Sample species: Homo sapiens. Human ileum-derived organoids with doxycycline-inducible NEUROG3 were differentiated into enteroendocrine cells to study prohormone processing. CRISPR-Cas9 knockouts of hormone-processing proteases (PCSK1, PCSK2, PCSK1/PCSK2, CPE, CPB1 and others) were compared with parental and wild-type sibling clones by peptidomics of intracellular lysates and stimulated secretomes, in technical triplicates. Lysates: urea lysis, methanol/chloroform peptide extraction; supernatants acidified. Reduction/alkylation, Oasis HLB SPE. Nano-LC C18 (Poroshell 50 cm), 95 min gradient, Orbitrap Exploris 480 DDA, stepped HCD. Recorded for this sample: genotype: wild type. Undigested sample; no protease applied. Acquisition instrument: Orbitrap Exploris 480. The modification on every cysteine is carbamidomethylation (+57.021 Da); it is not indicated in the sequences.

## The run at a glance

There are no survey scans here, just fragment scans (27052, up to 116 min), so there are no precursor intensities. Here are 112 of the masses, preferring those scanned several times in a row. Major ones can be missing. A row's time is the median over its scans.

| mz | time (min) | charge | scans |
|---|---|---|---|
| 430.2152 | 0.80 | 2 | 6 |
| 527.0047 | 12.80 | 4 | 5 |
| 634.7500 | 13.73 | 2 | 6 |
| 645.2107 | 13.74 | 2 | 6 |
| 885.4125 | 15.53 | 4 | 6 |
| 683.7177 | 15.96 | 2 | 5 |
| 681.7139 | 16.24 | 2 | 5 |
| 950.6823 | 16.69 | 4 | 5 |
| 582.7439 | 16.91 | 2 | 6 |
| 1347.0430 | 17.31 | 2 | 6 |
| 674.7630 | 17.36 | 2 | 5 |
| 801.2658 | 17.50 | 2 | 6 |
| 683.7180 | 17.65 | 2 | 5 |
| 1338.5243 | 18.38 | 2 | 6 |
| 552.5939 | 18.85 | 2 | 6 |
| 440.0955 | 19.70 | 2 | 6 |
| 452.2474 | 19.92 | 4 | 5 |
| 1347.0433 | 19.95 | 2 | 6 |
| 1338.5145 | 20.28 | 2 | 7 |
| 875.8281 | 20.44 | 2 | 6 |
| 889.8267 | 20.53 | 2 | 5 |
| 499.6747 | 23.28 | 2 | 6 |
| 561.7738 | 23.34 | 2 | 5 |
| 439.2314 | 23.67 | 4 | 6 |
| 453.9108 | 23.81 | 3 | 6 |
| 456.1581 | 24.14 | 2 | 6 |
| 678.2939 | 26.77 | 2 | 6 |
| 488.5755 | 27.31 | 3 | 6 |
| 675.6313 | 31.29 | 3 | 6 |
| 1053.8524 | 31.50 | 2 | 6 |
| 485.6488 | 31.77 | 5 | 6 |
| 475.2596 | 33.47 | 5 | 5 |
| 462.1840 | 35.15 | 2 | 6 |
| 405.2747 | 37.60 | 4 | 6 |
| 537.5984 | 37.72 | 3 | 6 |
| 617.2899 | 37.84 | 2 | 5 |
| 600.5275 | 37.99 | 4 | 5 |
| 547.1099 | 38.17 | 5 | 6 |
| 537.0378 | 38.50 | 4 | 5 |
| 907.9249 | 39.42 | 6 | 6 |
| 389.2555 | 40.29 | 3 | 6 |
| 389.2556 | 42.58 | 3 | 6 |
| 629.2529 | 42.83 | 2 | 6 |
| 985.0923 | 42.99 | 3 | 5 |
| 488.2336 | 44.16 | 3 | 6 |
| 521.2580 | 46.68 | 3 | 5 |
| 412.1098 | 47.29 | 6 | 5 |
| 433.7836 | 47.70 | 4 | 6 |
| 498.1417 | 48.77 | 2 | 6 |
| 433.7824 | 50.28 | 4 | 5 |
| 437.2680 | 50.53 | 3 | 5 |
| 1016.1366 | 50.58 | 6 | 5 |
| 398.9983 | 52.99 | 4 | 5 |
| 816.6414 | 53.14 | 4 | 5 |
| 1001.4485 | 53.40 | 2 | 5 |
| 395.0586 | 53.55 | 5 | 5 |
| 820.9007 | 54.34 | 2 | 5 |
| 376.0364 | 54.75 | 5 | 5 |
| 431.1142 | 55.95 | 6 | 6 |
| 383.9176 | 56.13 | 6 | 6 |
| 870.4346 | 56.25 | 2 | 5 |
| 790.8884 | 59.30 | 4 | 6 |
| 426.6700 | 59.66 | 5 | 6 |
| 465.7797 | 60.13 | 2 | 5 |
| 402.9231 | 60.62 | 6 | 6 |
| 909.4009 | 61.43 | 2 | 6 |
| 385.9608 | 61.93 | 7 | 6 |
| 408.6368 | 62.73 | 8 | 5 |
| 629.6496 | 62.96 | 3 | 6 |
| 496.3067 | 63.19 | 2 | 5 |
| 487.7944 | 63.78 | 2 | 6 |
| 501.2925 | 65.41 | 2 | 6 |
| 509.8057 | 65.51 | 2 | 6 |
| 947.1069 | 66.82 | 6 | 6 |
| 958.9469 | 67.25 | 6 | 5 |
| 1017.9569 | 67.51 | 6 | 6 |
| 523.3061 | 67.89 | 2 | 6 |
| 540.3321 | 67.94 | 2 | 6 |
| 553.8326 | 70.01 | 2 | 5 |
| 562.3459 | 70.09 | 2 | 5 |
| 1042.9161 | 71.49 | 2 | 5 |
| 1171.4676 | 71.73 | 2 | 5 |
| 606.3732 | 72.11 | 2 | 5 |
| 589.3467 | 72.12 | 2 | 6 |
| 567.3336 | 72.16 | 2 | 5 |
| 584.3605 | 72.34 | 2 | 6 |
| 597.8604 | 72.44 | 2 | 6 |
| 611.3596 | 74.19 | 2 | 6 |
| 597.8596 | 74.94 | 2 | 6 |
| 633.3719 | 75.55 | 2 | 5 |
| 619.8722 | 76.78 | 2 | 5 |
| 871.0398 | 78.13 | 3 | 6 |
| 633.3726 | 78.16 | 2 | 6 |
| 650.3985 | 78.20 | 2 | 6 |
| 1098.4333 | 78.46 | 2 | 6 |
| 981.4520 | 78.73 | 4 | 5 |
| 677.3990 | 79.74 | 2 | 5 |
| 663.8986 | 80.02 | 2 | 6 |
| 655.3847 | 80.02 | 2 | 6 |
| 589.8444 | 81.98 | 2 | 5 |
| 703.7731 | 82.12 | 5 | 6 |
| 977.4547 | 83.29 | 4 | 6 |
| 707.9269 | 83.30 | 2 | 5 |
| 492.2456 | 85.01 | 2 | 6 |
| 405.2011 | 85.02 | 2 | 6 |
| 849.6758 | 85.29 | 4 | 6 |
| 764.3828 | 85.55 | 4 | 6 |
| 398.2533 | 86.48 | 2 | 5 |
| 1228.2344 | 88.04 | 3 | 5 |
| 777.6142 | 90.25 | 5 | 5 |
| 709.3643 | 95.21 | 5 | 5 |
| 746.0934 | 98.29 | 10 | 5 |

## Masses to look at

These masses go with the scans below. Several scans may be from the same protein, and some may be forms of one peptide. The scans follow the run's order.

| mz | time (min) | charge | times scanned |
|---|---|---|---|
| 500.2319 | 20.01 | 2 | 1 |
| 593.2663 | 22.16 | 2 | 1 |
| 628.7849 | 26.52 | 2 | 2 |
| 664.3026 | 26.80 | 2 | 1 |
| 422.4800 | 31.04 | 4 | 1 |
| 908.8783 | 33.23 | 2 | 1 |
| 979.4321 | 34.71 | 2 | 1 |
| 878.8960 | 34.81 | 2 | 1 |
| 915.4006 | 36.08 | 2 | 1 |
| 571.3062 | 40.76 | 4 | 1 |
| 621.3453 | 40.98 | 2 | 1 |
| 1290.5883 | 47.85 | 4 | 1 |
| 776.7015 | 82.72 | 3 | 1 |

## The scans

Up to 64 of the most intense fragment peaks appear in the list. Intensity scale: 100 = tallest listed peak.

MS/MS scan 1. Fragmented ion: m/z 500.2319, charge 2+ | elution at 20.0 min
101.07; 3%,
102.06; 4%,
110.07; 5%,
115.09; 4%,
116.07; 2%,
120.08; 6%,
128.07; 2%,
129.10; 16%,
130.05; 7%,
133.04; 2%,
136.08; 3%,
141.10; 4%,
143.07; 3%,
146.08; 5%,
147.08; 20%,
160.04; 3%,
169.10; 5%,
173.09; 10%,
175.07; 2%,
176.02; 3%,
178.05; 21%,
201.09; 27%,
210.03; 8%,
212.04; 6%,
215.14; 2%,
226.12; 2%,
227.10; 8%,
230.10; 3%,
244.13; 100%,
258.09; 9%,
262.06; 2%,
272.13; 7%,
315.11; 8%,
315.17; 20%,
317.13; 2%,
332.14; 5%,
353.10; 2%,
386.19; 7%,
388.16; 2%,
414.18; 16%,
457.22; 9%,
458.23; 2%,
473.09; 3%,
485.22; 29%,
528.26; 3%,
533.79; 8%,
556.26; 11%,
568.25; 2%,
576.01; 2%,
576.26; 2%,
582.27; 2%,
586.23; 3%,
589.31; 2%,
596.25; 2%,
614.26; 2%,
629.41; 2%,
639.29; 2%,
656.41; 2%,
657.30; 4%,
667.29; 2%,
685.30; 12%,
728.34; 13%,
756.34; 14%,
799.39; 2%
Labelled peaks:
147.08  y1+
244.13  y2+
315.17  y3+
728.34  y7+
799.39  y8+
201.09  b2+
272.13  b3+
586.23  b6+
685.30  b7+
756.34  b8+
130.05  y1-NH3+
226.12  y2-H2O+
227.10  y2-NH3+
614.26  y6-NH3+
667.29  b7-H2O+
173.09  a2+
657.30  a7+
141.10  int(AP-CO)
169.10  int(AP)
230.10  int(PC-CO)
258.09  int(PC)
315.11  int(PCG)
317.13  int(CGV)
388.16  int(CGVA)
414.18  int(PCGV)
485.22  int(PCGVA)
582.27  int(PCGVAP)
101.07  imm. Q
102.06  imm. E
133.04  imm. C(cam)
Potential peptides:
- AEAPCGVAPQ [99%]
Source protein: Prostasin (PRSS8, Q16651)

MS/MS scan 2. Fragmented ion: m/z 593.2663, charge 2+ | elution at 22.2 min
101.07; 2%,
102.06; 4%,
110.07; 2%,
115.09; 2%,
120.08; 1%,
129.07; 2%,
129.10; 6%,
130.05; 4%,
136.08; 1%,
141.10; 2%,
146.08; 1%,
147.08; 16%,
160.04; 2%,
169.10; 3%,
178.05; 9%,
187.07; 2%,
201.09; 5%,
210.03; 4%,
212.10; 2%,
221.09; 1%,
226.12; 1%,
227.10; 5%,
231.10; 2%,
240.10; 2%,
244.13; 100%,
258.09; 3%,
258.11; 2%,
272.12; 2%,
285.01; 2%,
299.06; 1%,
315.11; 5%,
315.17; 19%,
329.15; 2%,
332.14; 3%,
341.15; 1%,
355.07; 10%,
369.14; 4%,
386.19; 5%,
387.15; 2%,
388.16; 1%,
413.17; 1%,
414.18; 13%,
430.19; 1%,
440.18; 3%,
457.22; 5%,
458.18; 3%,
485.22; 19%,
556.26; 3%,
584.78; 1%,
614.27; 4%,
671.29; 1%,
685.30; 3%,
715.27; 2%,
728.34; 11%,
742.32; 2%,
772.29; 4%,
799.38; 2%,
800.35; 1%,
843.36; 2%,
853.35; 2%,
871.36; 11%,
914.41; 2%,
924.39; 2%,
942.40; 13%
Compared with scan 1, the neutral mass is about 186.07 Da heavier. Shared peaks include that scan's y1+, y2+, y3+, y7+ and y8+. Shifted by that mass: that scan's b3+ to 458.18 (b5+ here), b6+ to 772.29 (b8+ here), b7+ to 871.36 (b9+ here), b8+ to 942.40 (b10+ here).
Labelled peaks:
147.08  y1+
244.13  y2+
315.17  y3+
728.34  y7+
799.38  y8+
187.07  b2+
258.11  b3+
458.18  b5+
715.27  b7+
772.29  b8+
871.36  b9+
942.40  b10+
129.07  y1-H2O+
130.05  y1-NH3+
226.12  y2-H2O+
227.10  y2-NH3+
614.27  y6-NH3+
240.10  b3-H2O+
369.14  b4-H2O+
440.18  b5-H2O+
853.35  b9-H2O+
924.39  b10-H2O+
102.06  a1+
430.19  a5+
914.41  a10+
141.10  int(AP-CO)
169.10  int(AP)
201.09  int(AE)
258.09  int(PC)
272.12  int(AEA)
315.11  int(PCG)
388.16  int(CGVA)
414.18  int(PCGV)
485.22  int(PCGVA)
101.07  imm. Q
Potential peptides:
- EGAEAPCGVAPQ [99%]
Source protein: Prostasin (PRSS8, Q16651)

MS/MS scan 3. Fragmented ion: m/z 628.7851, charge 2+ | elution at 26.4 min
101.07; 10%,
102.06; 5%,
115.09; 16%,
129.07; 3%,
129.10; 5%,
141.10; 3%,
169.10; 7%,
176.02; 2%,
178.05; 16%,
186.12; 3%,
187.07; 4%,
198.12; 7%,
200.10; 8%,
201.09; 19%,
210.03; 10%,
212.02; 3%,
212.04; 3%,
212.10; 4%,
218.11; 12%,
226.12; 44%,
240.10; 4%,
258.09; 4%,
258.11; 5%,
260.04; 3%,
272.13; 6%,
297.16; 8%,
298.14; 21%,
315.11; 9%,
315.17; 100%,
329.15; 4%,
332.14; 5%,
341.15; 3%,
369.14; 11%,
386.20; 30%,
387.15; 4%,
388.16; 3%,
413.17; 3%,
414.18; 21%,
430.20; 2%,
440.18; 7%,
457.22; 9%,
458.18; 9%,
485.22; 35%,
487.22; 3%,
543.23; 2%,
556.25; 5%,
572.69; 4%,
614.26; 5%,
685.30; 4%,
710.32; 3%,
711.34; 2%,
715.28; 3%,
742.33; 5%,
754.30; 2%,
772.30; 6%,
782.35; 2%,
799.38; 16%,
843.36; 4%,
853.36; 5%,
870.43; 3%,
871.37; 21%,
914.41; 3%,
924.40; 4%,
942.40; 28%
Against scan 2, this peptide measures about 71.04 Da heavier. Shared peaks include that scan's b2+, b3+, b5+, b7+, b8+, b9+ and b10+. Shifted by that mass: scan 2's y1+ to 218.11 (y2+ here), y2+ to 315.17 (y3+ here), y3+ to 386.20 (y4+ here), y7+ to 799.38 (y8+ here), y8+ to 870.43 (y9+ here).
Labelled peaks:
218.11  y2+
315.17  y3+
386.20  y4+
799.38  y8+
870.43  y9+
187.07  b2+
258.11  b3+
387.15  b4+
458.18  b5+
715.28  b7+
772.30  b8+
871.37  b9+
942.40  b10+
200.10  y2-H2O+
201.09  y2-NH3+
297.16  y3-H2O+
298.14  y3-NH3+
685.30  y7-NH3+
782.35  y8-NH3+
240.10  b3-H2O+
369.14  b4-H2O+
440.18  b5-H2O+
853.36  b9-H2O+
924.40  b10-H2O+
102.06  a1+
430.20  a5+
914.41  a10+
129.07  int(GA)
141.10  int(AP-CO)
169.10  int(AP)
198.12  int(PQ-CO)
226.12  int(PQ)
258.09  int(PC)
272.13  int(AEA)
315.11  int(PCG)
329.15  int(GAEA)
414.18  int(PCGV)
485.22  int(PCGVA)
101.07  imm. Q
Potential peptides:
- EGAEAPCGVAPQA [99%]
Source protein: Prostasin (PRSS8, Q16651)

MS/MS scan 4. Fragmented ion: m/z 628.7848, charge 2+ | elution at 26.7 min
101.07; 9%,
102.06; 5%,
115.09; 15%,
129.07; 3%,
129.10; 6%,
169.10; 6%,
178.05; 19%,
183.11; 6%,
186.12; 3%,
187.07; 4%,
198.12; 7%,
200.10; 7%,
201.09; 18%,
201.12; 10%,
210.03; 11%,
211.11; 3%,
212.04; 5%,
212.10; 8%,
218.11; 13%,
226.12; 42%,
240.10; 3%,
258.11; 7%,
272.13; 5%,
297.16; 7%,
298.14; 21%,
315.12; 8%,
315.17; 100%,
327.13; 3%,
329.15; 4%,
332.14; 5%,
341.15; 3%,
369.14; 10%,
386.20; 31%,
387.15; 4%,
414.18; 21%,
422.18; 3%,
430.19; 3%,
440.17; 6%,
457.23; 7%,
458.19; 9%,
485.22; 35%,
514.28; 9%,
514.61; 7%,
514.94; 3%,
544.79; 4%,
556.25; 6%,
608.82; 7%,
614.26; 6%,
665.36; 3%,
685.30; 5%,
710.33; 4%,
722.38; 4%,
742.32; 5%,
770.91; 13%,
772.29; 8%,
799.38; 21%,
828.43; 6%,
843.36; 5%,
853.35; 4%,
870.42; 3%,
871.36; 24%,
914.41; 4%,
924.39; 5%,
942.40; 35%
Same precursor as scan 3 and at about the same time. The peaks in common include scan 3's b8+, b9+, b10+, y2+, y3+, y4+, y8+ and y9+.
Labelled peaks:
218.11  y2+
315.17  y3+
386.20  y4+
799.38  y8+
870.42  y9+
187.07  b2+
258.11  b3+
387.15  b4+
458.19  b5+
772.29  b8+
871.36  b9+
942.40  b10+
200.10  y2-H2O+
201.09  y2-NH3+
297.16  y3-H2O+
298.14  y3-NH3+
685.30  y7-NH3+
240.10  b3-H2O+
369.14  b4-H2O+
440.17  b5-H2O+
853.35  b9-H2O+
924.39  b10-H2O+
102.06  a1+
430.19  a5+
914.41  a10+
129.07  int(GA)
169.10  int(AP)
198.12  int(PQ-CO)
226.12  int(PQ)
272.13  int(AEA)
315.12  int(PCG)
329.15  int(GAEA)
414.18  int(PCGV)
485.22  int(PCGVA)
101.07  imm. Q
Potential peptides:
- EGAEAPCGVAPQA [99%]
Source protein: Prostasin (PRSS8, Q16651)

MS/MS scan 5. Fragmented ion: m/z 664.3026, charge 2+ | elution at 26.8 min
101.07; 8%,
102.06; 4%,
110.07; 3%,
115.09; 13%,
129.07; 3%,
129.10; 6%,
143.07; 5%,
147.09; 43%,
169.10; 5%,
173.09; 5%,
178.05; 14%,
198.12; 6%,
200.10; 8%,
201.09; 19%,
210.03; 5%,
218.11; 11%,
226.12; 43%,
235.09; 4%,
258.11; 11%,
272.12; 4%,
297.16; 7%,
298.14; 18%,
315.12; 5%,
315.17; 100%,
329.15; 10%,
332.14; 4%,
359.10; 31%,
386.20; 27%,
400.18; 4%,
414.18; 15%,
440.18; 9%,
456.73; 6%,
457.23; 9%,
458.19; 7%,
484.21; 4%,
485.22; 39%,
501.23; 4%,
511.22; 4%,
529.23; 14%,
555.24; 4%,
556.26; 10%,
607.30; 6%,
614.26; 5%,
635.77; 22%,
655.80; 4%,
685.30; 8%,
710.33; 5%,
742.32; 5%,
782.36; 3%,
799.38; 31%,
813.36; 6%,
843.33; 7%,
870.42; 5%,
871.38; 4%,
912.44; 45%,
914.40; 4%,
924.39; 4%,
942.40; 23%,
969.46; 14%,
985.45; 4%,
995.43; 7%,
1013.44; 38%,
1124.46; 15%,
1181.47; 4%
Against scan 3, the neutral mass is about 71.03 Da heavier. Recurring here: scan 3's y2+, y3+, y4+, y8+ and y9+. Shifted by that mass: scan 3's b3+ to 329.15 (b4+ here), b4+ to 458.19 (b5+ here), b5+ to 529.23 (b6+ here), b8+ to 843.33 (b9+ here), b9+ to 942.40 (b10+ here).
Labelled peaks:
218.11  y2+
315.17  y3+
386.20  y4+
799.38  y8+
870.42  y9+
201.09  b2+
329.15  b4+
458.19  b5+
529.23  b6+
843.33  b9+
942.40  b10+
1013.44  b11+
200.10  y2-H2O+
297.16  y3-H2O+
298.14  y3-NH3+
685.30  y7-NH3+
782.36  y8-NH3+
440.18  b5-H2O+
511.22  b6-H2O+
924.39  b10-H2O+
995.43  b11-H2O+
173.09  a2+
501.23  a6+
914.40  a10+
985.45  a11+
129.07  int(GA)
169.10  int(AP)
198.12  int(PQ-CO)
226.12  int(PQ)
272.12  int(AEA)
414.18  int(PCGV)
485.22  int(PCGVA)
101.07  imm. Q
102.06  imm. E
Potential peptides:
- AEGAEAPCGVAPQA [99%]
Source protein: Prostasin (PRSS8, Q16651)

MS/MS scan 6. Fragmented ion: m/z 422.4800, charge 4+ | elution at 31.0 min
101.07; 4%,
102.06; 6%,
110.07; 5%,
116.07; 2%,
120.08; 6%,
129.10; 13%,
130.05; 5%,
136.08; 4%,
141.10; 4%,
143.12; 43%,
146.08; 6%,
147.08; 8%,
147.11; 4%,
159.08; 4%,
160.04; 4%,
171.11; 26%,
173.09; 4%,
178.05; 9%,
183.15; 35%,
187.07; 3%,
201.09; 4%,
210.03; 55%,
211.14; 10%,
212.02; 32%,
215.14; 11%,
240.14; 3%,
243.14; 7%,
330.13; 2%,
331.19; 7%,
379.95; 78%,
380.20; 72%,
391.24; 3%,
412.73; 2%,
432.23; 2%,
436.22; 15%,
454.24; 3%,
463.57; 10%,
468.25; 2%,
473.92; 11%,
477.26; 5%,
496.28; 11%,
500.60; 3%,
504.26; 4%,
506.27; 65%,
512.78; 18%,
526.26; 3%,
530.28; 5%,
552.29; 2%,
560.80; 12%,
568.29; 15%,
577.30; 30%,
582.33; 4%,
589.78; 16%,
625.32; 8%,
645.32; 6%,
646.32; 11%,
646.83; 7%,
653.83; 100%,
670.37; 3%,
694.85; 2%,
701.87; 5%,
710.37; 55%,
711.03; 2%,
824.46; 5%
Labelled peaks:
147.11  y1+
496.28  y8++
331.19  y8+++
560.80  y9++
625.32  y10++
653.83  y11++
436.22  y11+++
710.37  y12++
473.92  y12+++
506.27  y13+++
379.95  y13++++
171.11  b2+
129.10  y1-H2O+
552.29  y9-NH3++
645.32  y11-NH3++
143.12  a2+
159.08  int(GE-CO)
183.15  int(PL-CO)
187.07  int(GE)
211.14  int(PL)
101.07  imm. Q
102.06  imm. E
120.08  imm. F
380.20  y13++++ isotope
Potential peptides:
- VAPLGEEFREGARQK [99%]
Source protein: Apolipoprotein A-I (APOA1, P15497, Bos taurus), a common contaminant

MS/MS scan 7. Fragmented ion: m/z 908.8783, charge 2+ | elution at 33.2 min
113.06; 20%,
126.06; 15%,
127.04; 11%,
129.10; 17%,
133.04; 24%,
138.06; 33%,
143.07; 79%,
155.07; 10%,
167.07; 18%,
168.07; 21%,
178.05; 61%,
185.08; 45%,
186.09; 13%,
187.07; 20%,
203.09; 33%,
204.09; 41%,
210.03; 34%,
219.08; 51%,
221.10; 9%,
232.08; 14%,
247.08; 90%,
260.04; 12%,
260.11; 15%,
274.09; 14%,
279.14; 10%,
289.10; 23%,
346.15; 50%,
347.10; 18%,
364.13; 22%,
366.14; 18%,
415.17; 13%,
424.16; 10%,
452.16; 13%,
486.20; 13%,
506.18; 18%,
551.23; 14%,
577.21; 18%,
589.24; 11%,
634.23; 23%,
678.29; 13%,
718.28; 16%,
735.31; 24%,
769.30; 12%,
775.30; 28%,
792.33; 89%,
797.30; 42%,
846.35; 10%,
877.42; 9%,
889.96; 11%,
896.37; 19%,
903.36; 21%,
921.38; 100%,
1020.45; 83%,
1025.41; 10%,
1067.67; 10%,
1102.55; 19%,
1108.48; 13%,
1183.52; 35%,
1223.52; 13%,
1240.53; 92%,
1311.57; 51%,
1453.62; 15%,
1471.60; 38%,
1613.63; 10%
Labelled peaks:
364.13  y3+
678.29  y6+
735.31  y7+
792.33  y8+
921.38  y9+
1020.45  y10+
1183.52  y11+
1240.53  y12+
1311.57  y13+
1471.60  y14+
247.08  b2+
346.15  b3+
506.18  b4+
577.21  b5+
634.23  b6+
797.30  b7+
896.37  b8+
1025.41  b9+
1453.62  b14+
1613.63  b15+
186.09  y2-H2O+
187.07  y2-NH3+
347.10  y3-NH3+
718.28  y7-NH3+
903.36  y9-H2O+
1223.52  y12-NH3+
219.08  a2+
769.30  a7+
232.08  int(CA)
260.11  int(VC)
289.10  int(CQ)
452.16  int(CAGY)
133.04  imm. C(cam)
Potential peptides:
- DMVCAGYVEGGKDACQG [90%]
Source protein: Prostasin (PRSS8, Q16651)

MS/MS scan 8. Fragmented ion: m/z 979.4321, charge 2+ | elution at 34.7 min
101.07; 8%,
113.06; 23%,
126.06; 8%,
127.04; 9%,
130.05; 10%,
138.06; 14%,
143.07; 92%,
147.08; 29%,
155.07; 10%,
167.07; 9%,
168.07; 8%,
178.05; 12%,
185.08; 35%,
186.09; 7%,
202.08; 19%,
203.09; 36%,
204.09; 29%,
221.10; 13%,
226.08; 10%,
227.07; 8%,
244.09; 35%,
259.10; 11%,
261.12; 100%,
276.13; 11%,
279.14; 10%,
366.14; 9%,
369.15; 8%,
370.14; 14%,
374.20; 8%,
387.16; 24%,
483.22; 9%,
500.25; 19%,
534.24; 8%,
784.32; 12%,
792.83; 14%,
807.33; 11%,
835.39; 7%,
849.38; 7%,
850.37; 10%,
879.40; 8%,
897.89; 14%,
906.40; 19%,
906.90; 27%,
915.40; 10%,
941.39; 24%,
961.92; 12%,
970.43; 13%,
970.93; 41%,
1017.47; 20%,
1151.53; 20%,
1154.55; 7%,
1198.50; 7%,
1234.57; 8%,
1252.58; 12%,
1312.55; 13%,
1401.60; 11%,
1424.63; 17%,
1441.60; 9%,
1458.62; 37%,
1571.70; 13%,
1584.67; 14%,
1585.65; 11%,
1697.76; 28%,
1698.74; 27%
Labelled peaks:
147.08  y1+
261.12  y2+
374.20  y3+
534.24  y4+
807.33  y7+
1017.47  y9+
1401.60  y12+
1458.62  y13+
1571.70  y14+
202.08  b2+
259.10  b3+
387.16  b4+
500.25  b5+
941.39  b9+
1151.53  b11+
1252.58  b12+
1424.63  b14+
1584.67  b15+
792.83  b15++
849.38  b16++
906.40  b17++
130.05  y1-NH3+
244.09  y2-NH3+
1441.60  y13-NH3+
369.15  b4-H2O+
370.14  b4-NH3+
483.22  b5-NH3+
1234.57  b12-H2O+
784.32  b15-NH3++
897.89  b17-NH3++
970.43  precursor-H2O++
186.09  int(GQ)
101.07  imm. Q
906.90  b17++ isotope
Potential peptides:
- SNGQLGSCHPLTGDCINQ [99%]
Source protein: Laminin subunit alpha-3 (LAMA3, Q16787)

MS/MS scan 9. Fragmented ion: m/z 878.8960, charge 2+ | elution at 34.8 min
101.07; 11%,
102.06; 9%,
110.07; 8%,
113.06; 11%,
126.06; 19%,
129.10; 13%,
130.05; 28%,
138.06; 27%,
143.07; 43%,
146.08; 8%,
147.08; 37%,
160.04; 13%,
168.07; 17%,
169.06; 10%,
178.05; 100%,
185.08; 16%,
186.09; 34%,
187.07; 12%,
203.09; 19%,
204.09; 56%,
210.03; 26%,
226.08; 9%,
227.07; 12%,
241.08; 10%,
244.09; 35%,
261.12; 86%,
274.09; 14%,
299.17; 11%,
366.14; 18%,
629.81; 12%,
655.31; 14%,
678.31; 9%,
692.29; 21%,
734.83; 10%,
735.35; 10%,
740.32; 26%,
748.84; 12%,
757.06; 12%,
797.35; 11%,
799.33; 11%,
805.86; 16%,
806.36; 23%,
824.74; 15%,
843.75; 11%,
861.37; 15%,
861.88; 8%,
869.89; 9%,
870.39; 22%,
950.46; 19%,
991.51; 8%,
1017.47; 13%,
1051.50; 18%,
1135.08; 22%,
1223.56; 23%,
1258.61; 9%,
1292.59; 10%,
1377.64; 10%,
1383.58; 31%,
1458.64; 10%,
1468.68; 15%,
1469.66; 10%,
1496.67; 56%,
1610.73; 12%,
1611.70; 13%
Compared with scan 8, this peptide measures about 201.07 Da lighter. Shared peaks include scan 8's y1+, y2+ and y9+. Shifted by that mass: scan 8's b5+ to 299.17 (b3+ here), b9+ to 740.32 (b7+ here), b11+ to 950.46 (b9+ here), b12+ to 1051.50 (b10+ here), b14+ to 1223.56 (b12+ here).
Labelled peaks:
147.08  y1+
261.12  y2+
1017.47  y9+
299.17  b3+
740.32  b7+
950.46  b9+
1051.50  b10+
1223.56  b12+
1383.58  b13+
692.29  b13++
1496.67  b14+
748.84  b14++
1610.73  b15+
805.86  b15++
130.05  y1-NH3+
244.09  y2-NH3+
169.06  b2-NH3+
797.35  b15-NH3++
1468.68  a14+
869.89  precursor-H2O++
870.39  precursor-NH3++
101.07  imm. Q
110.07  imm. H
Potential peptides:
- GQLGSCHPLTGDCINQ [99%]
Source protein: Laminin subunit alpha-3 (LAMA3, Q16787)

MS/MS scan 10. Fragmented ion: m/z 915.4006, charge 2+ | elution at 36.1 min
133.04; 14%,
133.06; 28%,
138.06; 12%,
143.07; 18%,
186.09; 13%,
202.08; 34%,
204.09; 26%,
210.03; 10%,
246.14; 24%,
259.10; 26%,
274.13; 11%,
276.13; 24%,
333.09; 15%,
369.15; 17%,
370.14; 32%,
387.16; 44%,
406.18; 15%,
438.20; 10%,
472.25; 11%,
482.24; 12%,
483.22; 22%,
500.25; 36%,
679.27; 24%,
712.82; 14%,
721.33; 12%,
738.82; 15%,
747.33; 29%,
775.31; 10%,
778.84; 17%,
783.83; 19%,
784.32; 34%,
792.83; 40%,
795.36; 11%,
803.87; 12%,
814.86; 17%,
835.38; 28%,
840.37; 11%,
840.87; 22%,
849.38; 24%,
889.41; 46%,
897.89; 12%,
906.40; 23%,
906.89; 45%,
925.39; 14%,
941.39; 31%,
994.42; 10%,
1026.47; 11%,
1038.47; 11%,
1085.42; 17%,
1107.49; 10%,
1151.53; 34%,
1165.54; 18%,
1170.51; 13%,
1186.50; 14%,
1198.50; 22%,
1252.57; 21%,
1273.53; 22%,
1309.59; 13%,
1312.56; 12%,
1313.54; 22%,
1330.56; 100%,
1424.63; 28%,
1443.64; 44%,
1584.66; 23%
Relative to scan 8, the neutral mass is about 128.06 Da lighter. Recurring here: scan 8's b5+, b9+, b11+, b12+, b14+, b15+, b15++ and b16++. Moved by the same mass: scan 8's y2+ to 133.06 (y1+ here), y3+ to 246.14 (y2+ here), y4+ to 406.18 (y3+ here), y7+ to 679.27 (y6+ here), y9+ to 889.41 (y8+ here).
Labelled peaks:
133.06  y1+
246.14  y2+
406.18  y3+
679.27  y6+
889.41  y8+
1026.47  y9+
1186.50  y10+
1273.53  y11+
1330.56  y12+
1443.64  y13+
814.86  y15++
202.08  b2+
259.10  b3+
387.16  b4+
500.25  b5+
941.39  b9+
1151.53  b11+
1252.57  b12+
1309.59  b13+
1424.63  b14+
712.82  b14++
1584.66  b15+
792.83  b15++
849.38  b16++
1313.54  y12-NH3+
369.15  b4-H2O+
370.14  b4-NH3+
482.24  b5-H2O+
483.22  b5-NH3+
783.83  b15-H2O++
784.32  b15-NH3++
840.37  b16-H2O++
840.87  b16-NH3++
472.25  a5+
906.40  precursor-H2O++
906.89  precursor-NH3++
186.09  int(GQ)
333.09  int(GDC)
133.04  imm. C(cam)
Potential peptides:
- SNGQLGSCHPLTGDCIN [99%]
Source protein: Laminin subunit alpha-3 (LAMA3, Q16787)

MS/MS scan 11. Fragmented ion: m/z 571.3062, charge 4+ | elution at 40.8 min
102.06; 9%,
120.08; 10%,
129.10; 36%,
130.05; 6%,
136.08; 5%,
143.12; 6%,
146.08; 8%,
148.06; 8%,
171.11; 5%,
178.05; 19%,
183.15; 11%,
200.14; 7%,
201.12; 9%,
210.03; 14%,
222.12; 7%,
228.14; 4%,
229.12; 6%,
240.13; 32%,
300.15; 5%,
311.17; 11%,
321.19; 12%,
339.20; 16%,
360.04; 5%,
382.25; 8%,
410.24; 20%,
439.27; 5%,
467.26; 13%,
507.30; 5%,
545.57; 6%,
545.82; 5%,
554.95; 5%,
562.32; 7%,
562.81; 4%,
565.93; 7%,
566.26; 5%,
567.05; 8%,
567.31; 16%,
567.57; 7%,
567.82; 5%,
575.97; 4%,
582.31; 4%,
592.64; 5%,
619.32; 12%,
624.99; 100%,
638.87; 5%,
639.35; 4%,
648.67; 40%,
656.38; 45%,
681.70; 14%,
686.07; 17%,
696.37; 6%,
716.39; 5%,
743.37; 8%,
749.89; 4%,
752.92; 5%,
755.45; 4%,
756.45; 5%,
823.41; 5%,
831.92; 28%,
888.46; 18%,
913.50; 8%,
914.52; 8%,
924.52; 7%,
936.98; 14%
Labelled peaks:
148.06  y1+
831.92  y14++
554.95  y14+++
888.46  y15++
592.64  y15+++
936.98  y16++
624.99  y16+++
648.67  y17+++
681.70  y18+++
240.13  b2+
339.20  b3+
410.24  b4+
130.05  y1-H2O+
823.41  y14-NH3++
222.12  b2-H2O+
321.19  b3-H2O+
382.25  a4+
567.05  precursor-NH3++++
143.12  int(VA-CO)
171.11  int(VA)
200.14  int(VQ-CO)
228.14  int(VQ)
300.15  int(LGE)
102.06  imm. E
120.08  imm. F
Potential peptides:
- [-17.0265]-QKVAPLGEEFREGARQKVQE [90%]
Source protein: Apolipoprotein A-I (APOA1, P15497, Bos taurus), a common contaminant

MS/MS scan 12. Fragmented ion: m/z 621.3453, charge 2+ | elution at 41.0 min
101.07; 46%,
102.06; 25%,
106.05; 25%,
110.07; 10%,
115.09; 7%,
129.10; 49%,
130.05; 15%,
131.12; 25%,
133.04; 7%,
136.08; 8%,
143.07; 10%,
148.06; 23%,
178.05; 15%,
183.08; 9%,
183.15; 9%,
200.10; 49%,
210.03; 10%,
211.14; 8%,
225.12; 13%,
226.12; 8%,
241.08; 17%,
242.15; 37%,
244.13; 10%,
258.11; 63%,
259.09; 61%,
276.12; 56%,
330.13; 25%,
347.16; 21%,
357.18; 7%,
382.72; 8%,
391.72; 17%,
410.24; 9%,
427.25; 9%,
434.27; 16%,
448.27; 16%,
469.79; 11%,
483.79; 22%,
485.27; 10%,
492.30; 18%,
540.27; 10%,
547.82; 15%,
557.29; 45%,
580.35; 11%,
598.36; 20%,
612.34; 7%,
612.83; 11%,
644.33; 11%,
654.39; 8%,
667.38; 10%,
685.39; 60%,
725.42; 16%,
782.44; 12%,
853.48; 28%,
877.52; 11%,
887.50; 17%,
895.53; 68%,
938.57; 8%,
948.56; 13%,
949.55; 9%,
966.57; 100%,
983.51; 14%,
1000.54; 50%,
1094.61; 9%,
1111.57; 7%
Labelled peaks:
148.06  y1+
276.12  y2+
347.16  y3+
557.29  y5+
644.33  y6+
1000.54  y9+
242.15  b2+
357.18  b3+
485.27  b4+
598.36  b5+
685.39  b6+
782.44  b7+
391.72  b7++
895.53  b8+
448.27  b8++
966.57  b9+
483.79  b9++
1094.61  b10+
547.82  b10++
130.05  y1-H2O+
258.11  y2-H2O+
259.09  y2-NH3+
330.13  y3-NH3+
540.27  y5-NH3+
983.51  y9-NH3+
1111.57  y10-NH3+
225.12  b2-NH3+
580.35  b5-H2O+
667.38  b6-H2O+
382.72  b7-H2O++
877.52  b8-H2O+
948.56  b9-H2O+
938.57  a9+
612.34  precursor-H2O++
612.83  precursor-NH3++
183.15  int(PL-CO)
200.10  int(AQ)
211.14  int(PL)
244.13  int(DK)
410.24  int(PLAQ)
101.07  imm. Q
102.06  imm. E
Potential peptides:
- LQDKLSPLAQE [99%]
Source protein: Apolipoprotein A-I (APOA1, P15497, Bos taurus), a common contaminant

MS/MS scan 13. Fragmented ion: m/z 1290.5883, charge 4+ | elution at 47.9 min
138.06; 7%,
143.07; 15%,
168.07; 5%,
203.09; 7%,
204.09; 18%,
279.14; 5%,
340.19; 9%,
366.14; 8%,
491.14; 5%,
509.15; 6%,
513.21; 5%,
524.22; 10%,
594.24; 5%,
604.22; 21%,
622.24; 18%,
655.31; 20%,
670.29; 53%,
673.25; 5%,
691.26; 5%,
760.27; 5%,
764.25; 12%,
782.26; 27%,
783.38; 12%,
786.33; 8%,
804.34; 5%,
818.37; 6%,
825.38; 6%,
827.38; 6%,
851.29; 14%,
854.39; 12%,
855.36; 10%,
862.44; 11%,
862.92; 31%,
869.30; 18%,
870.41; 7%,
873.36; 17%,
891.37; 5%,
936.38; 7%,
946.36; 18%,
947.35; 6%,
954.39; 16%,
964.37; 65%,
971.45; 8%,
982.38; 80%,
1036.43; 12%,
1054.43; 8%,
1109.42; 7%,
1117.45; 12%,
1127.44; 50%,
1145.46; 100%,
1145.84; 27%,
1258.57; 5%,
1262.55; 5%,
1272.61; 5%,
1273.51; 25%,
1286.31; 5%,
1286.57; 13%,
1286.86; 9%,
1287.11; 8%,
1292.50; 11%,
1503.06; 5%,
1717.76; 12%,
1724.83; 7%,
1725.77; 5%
Labelled peaks: no ion series assigned
Potential peptides: not identified

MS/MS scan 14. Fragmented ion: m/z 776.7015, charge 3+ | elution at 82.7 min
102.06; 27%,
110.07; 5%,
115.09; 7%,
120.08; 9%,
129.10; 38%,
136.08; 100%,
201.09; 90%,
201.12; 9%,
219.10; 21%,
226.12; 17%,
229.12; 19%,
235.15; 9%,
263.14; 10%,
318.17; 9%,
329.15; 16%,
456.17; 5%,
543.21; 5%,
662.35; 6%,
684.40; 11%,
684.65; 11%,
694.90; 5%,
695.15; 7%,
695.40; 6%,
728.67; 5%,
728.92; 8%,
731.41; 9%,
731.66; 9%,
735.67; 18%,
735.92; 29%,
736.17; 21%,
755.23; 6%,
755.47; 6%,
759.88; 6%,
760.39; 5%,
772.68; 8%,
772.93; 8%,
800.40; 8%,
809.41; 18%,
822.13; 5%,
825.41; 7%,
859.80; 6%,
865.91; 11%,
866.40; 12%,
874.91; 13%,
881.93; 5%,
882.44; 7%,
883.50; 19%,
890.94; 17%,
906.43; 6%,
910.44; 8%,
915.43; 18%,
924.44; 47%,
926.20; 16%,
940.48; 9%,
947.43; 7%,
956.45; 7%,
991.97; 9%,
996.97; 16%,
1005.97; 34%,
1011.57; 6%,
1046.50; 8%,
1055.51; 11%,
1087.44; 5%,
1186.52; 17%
Labelled peaks:
219.10  y2+
318.17  y3+
456.17  b4+
543.21  b5+
1087.44  b9+
1186.52  b10+
874.91  b15++
924.44  b16++
1005.97  b17++
1055.51  b18++
201.09  y2-H2O+
866.40  b15-NH3++
915.43  b16-H2O++
996.97  b17-H2O++
1046.50  b18-H2O++
201.12  int(TV)
226.12  int(PQ)
229.12  int(VE)
235.15  int(VY-CO)
263.14  int(VY)
102.06  imm. E
120.08  imm. F
136.08  imm. Y
Potential peptides:
- DDPQSSWDRVKDFATVYVEA [90%]
Source protein: Apolipoprotein A-I (APOA1, P15497, Bos taurus), a common contaminant

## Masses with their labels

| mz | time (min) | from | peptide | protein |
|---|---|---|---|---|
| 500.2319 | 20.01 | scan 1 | AEAPCGVAPQ | PRSS8 |
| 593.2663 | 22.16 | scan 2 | EGAEAPCGVAPQ | PRSS8 |
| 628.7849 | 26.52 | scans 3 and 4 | EGAEAPCGVAPQA | PRSS8 |
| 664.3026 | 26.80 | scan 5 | AEGAEAPCGVAPQA | PRSS8 |
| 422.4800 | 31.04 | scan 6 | VAPLGEEFREGARQK | APOA1 of Bos taurus, a contaminant |
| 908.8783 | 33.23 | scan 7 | DMVCAGYVEGGKDACQG | PRSS8 |
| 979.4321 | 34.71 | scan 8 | SNGQLGSCHPLTGDCINQ | LAMA3 |
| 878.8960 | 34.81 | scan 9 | GQLGSCHPLTGDCINQ | LAMA3 |
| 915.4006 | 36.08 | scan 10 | SNGQLGSCHPLTGDCIN | LAMA3 |
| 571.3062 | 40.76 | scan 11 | [-17.0265]-QKVAPLGEEFREGARQKVQE | APOA1 of Bos taurus, a contaminant |
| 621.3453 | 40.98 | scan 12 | LQDKLSPLAQE | APOA1 of Bos taurus, a contaminant |
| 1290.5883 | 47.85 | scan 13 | unknown | - |
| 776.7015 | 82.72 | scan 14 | DDPQSSWDRVKDFATVYVEA | APOA1 of Bos taurus, a contaminant |

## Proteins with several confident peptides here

- Scans 1, 2, 3, 4, 5 and 7: 5 peptides of Prostasin (PRSS8, Q16651). These scans cover residues 30-43 and 220-236 of its 343 residues.
- Scans 6, 11, 12 and 14: 4 peptides of Apolipoprotein A-I (APOA1, P15497, Bos taurus), a common contaminant. These scans cover residues 25-44 and 140-170 of its 265 residues.
- Scans 8, 9 and 10: 3 peptides of Laminin subunit alpha-3 (LAMA3, Q16787). These scans cover residues 1791-1808 of its 3333 residues.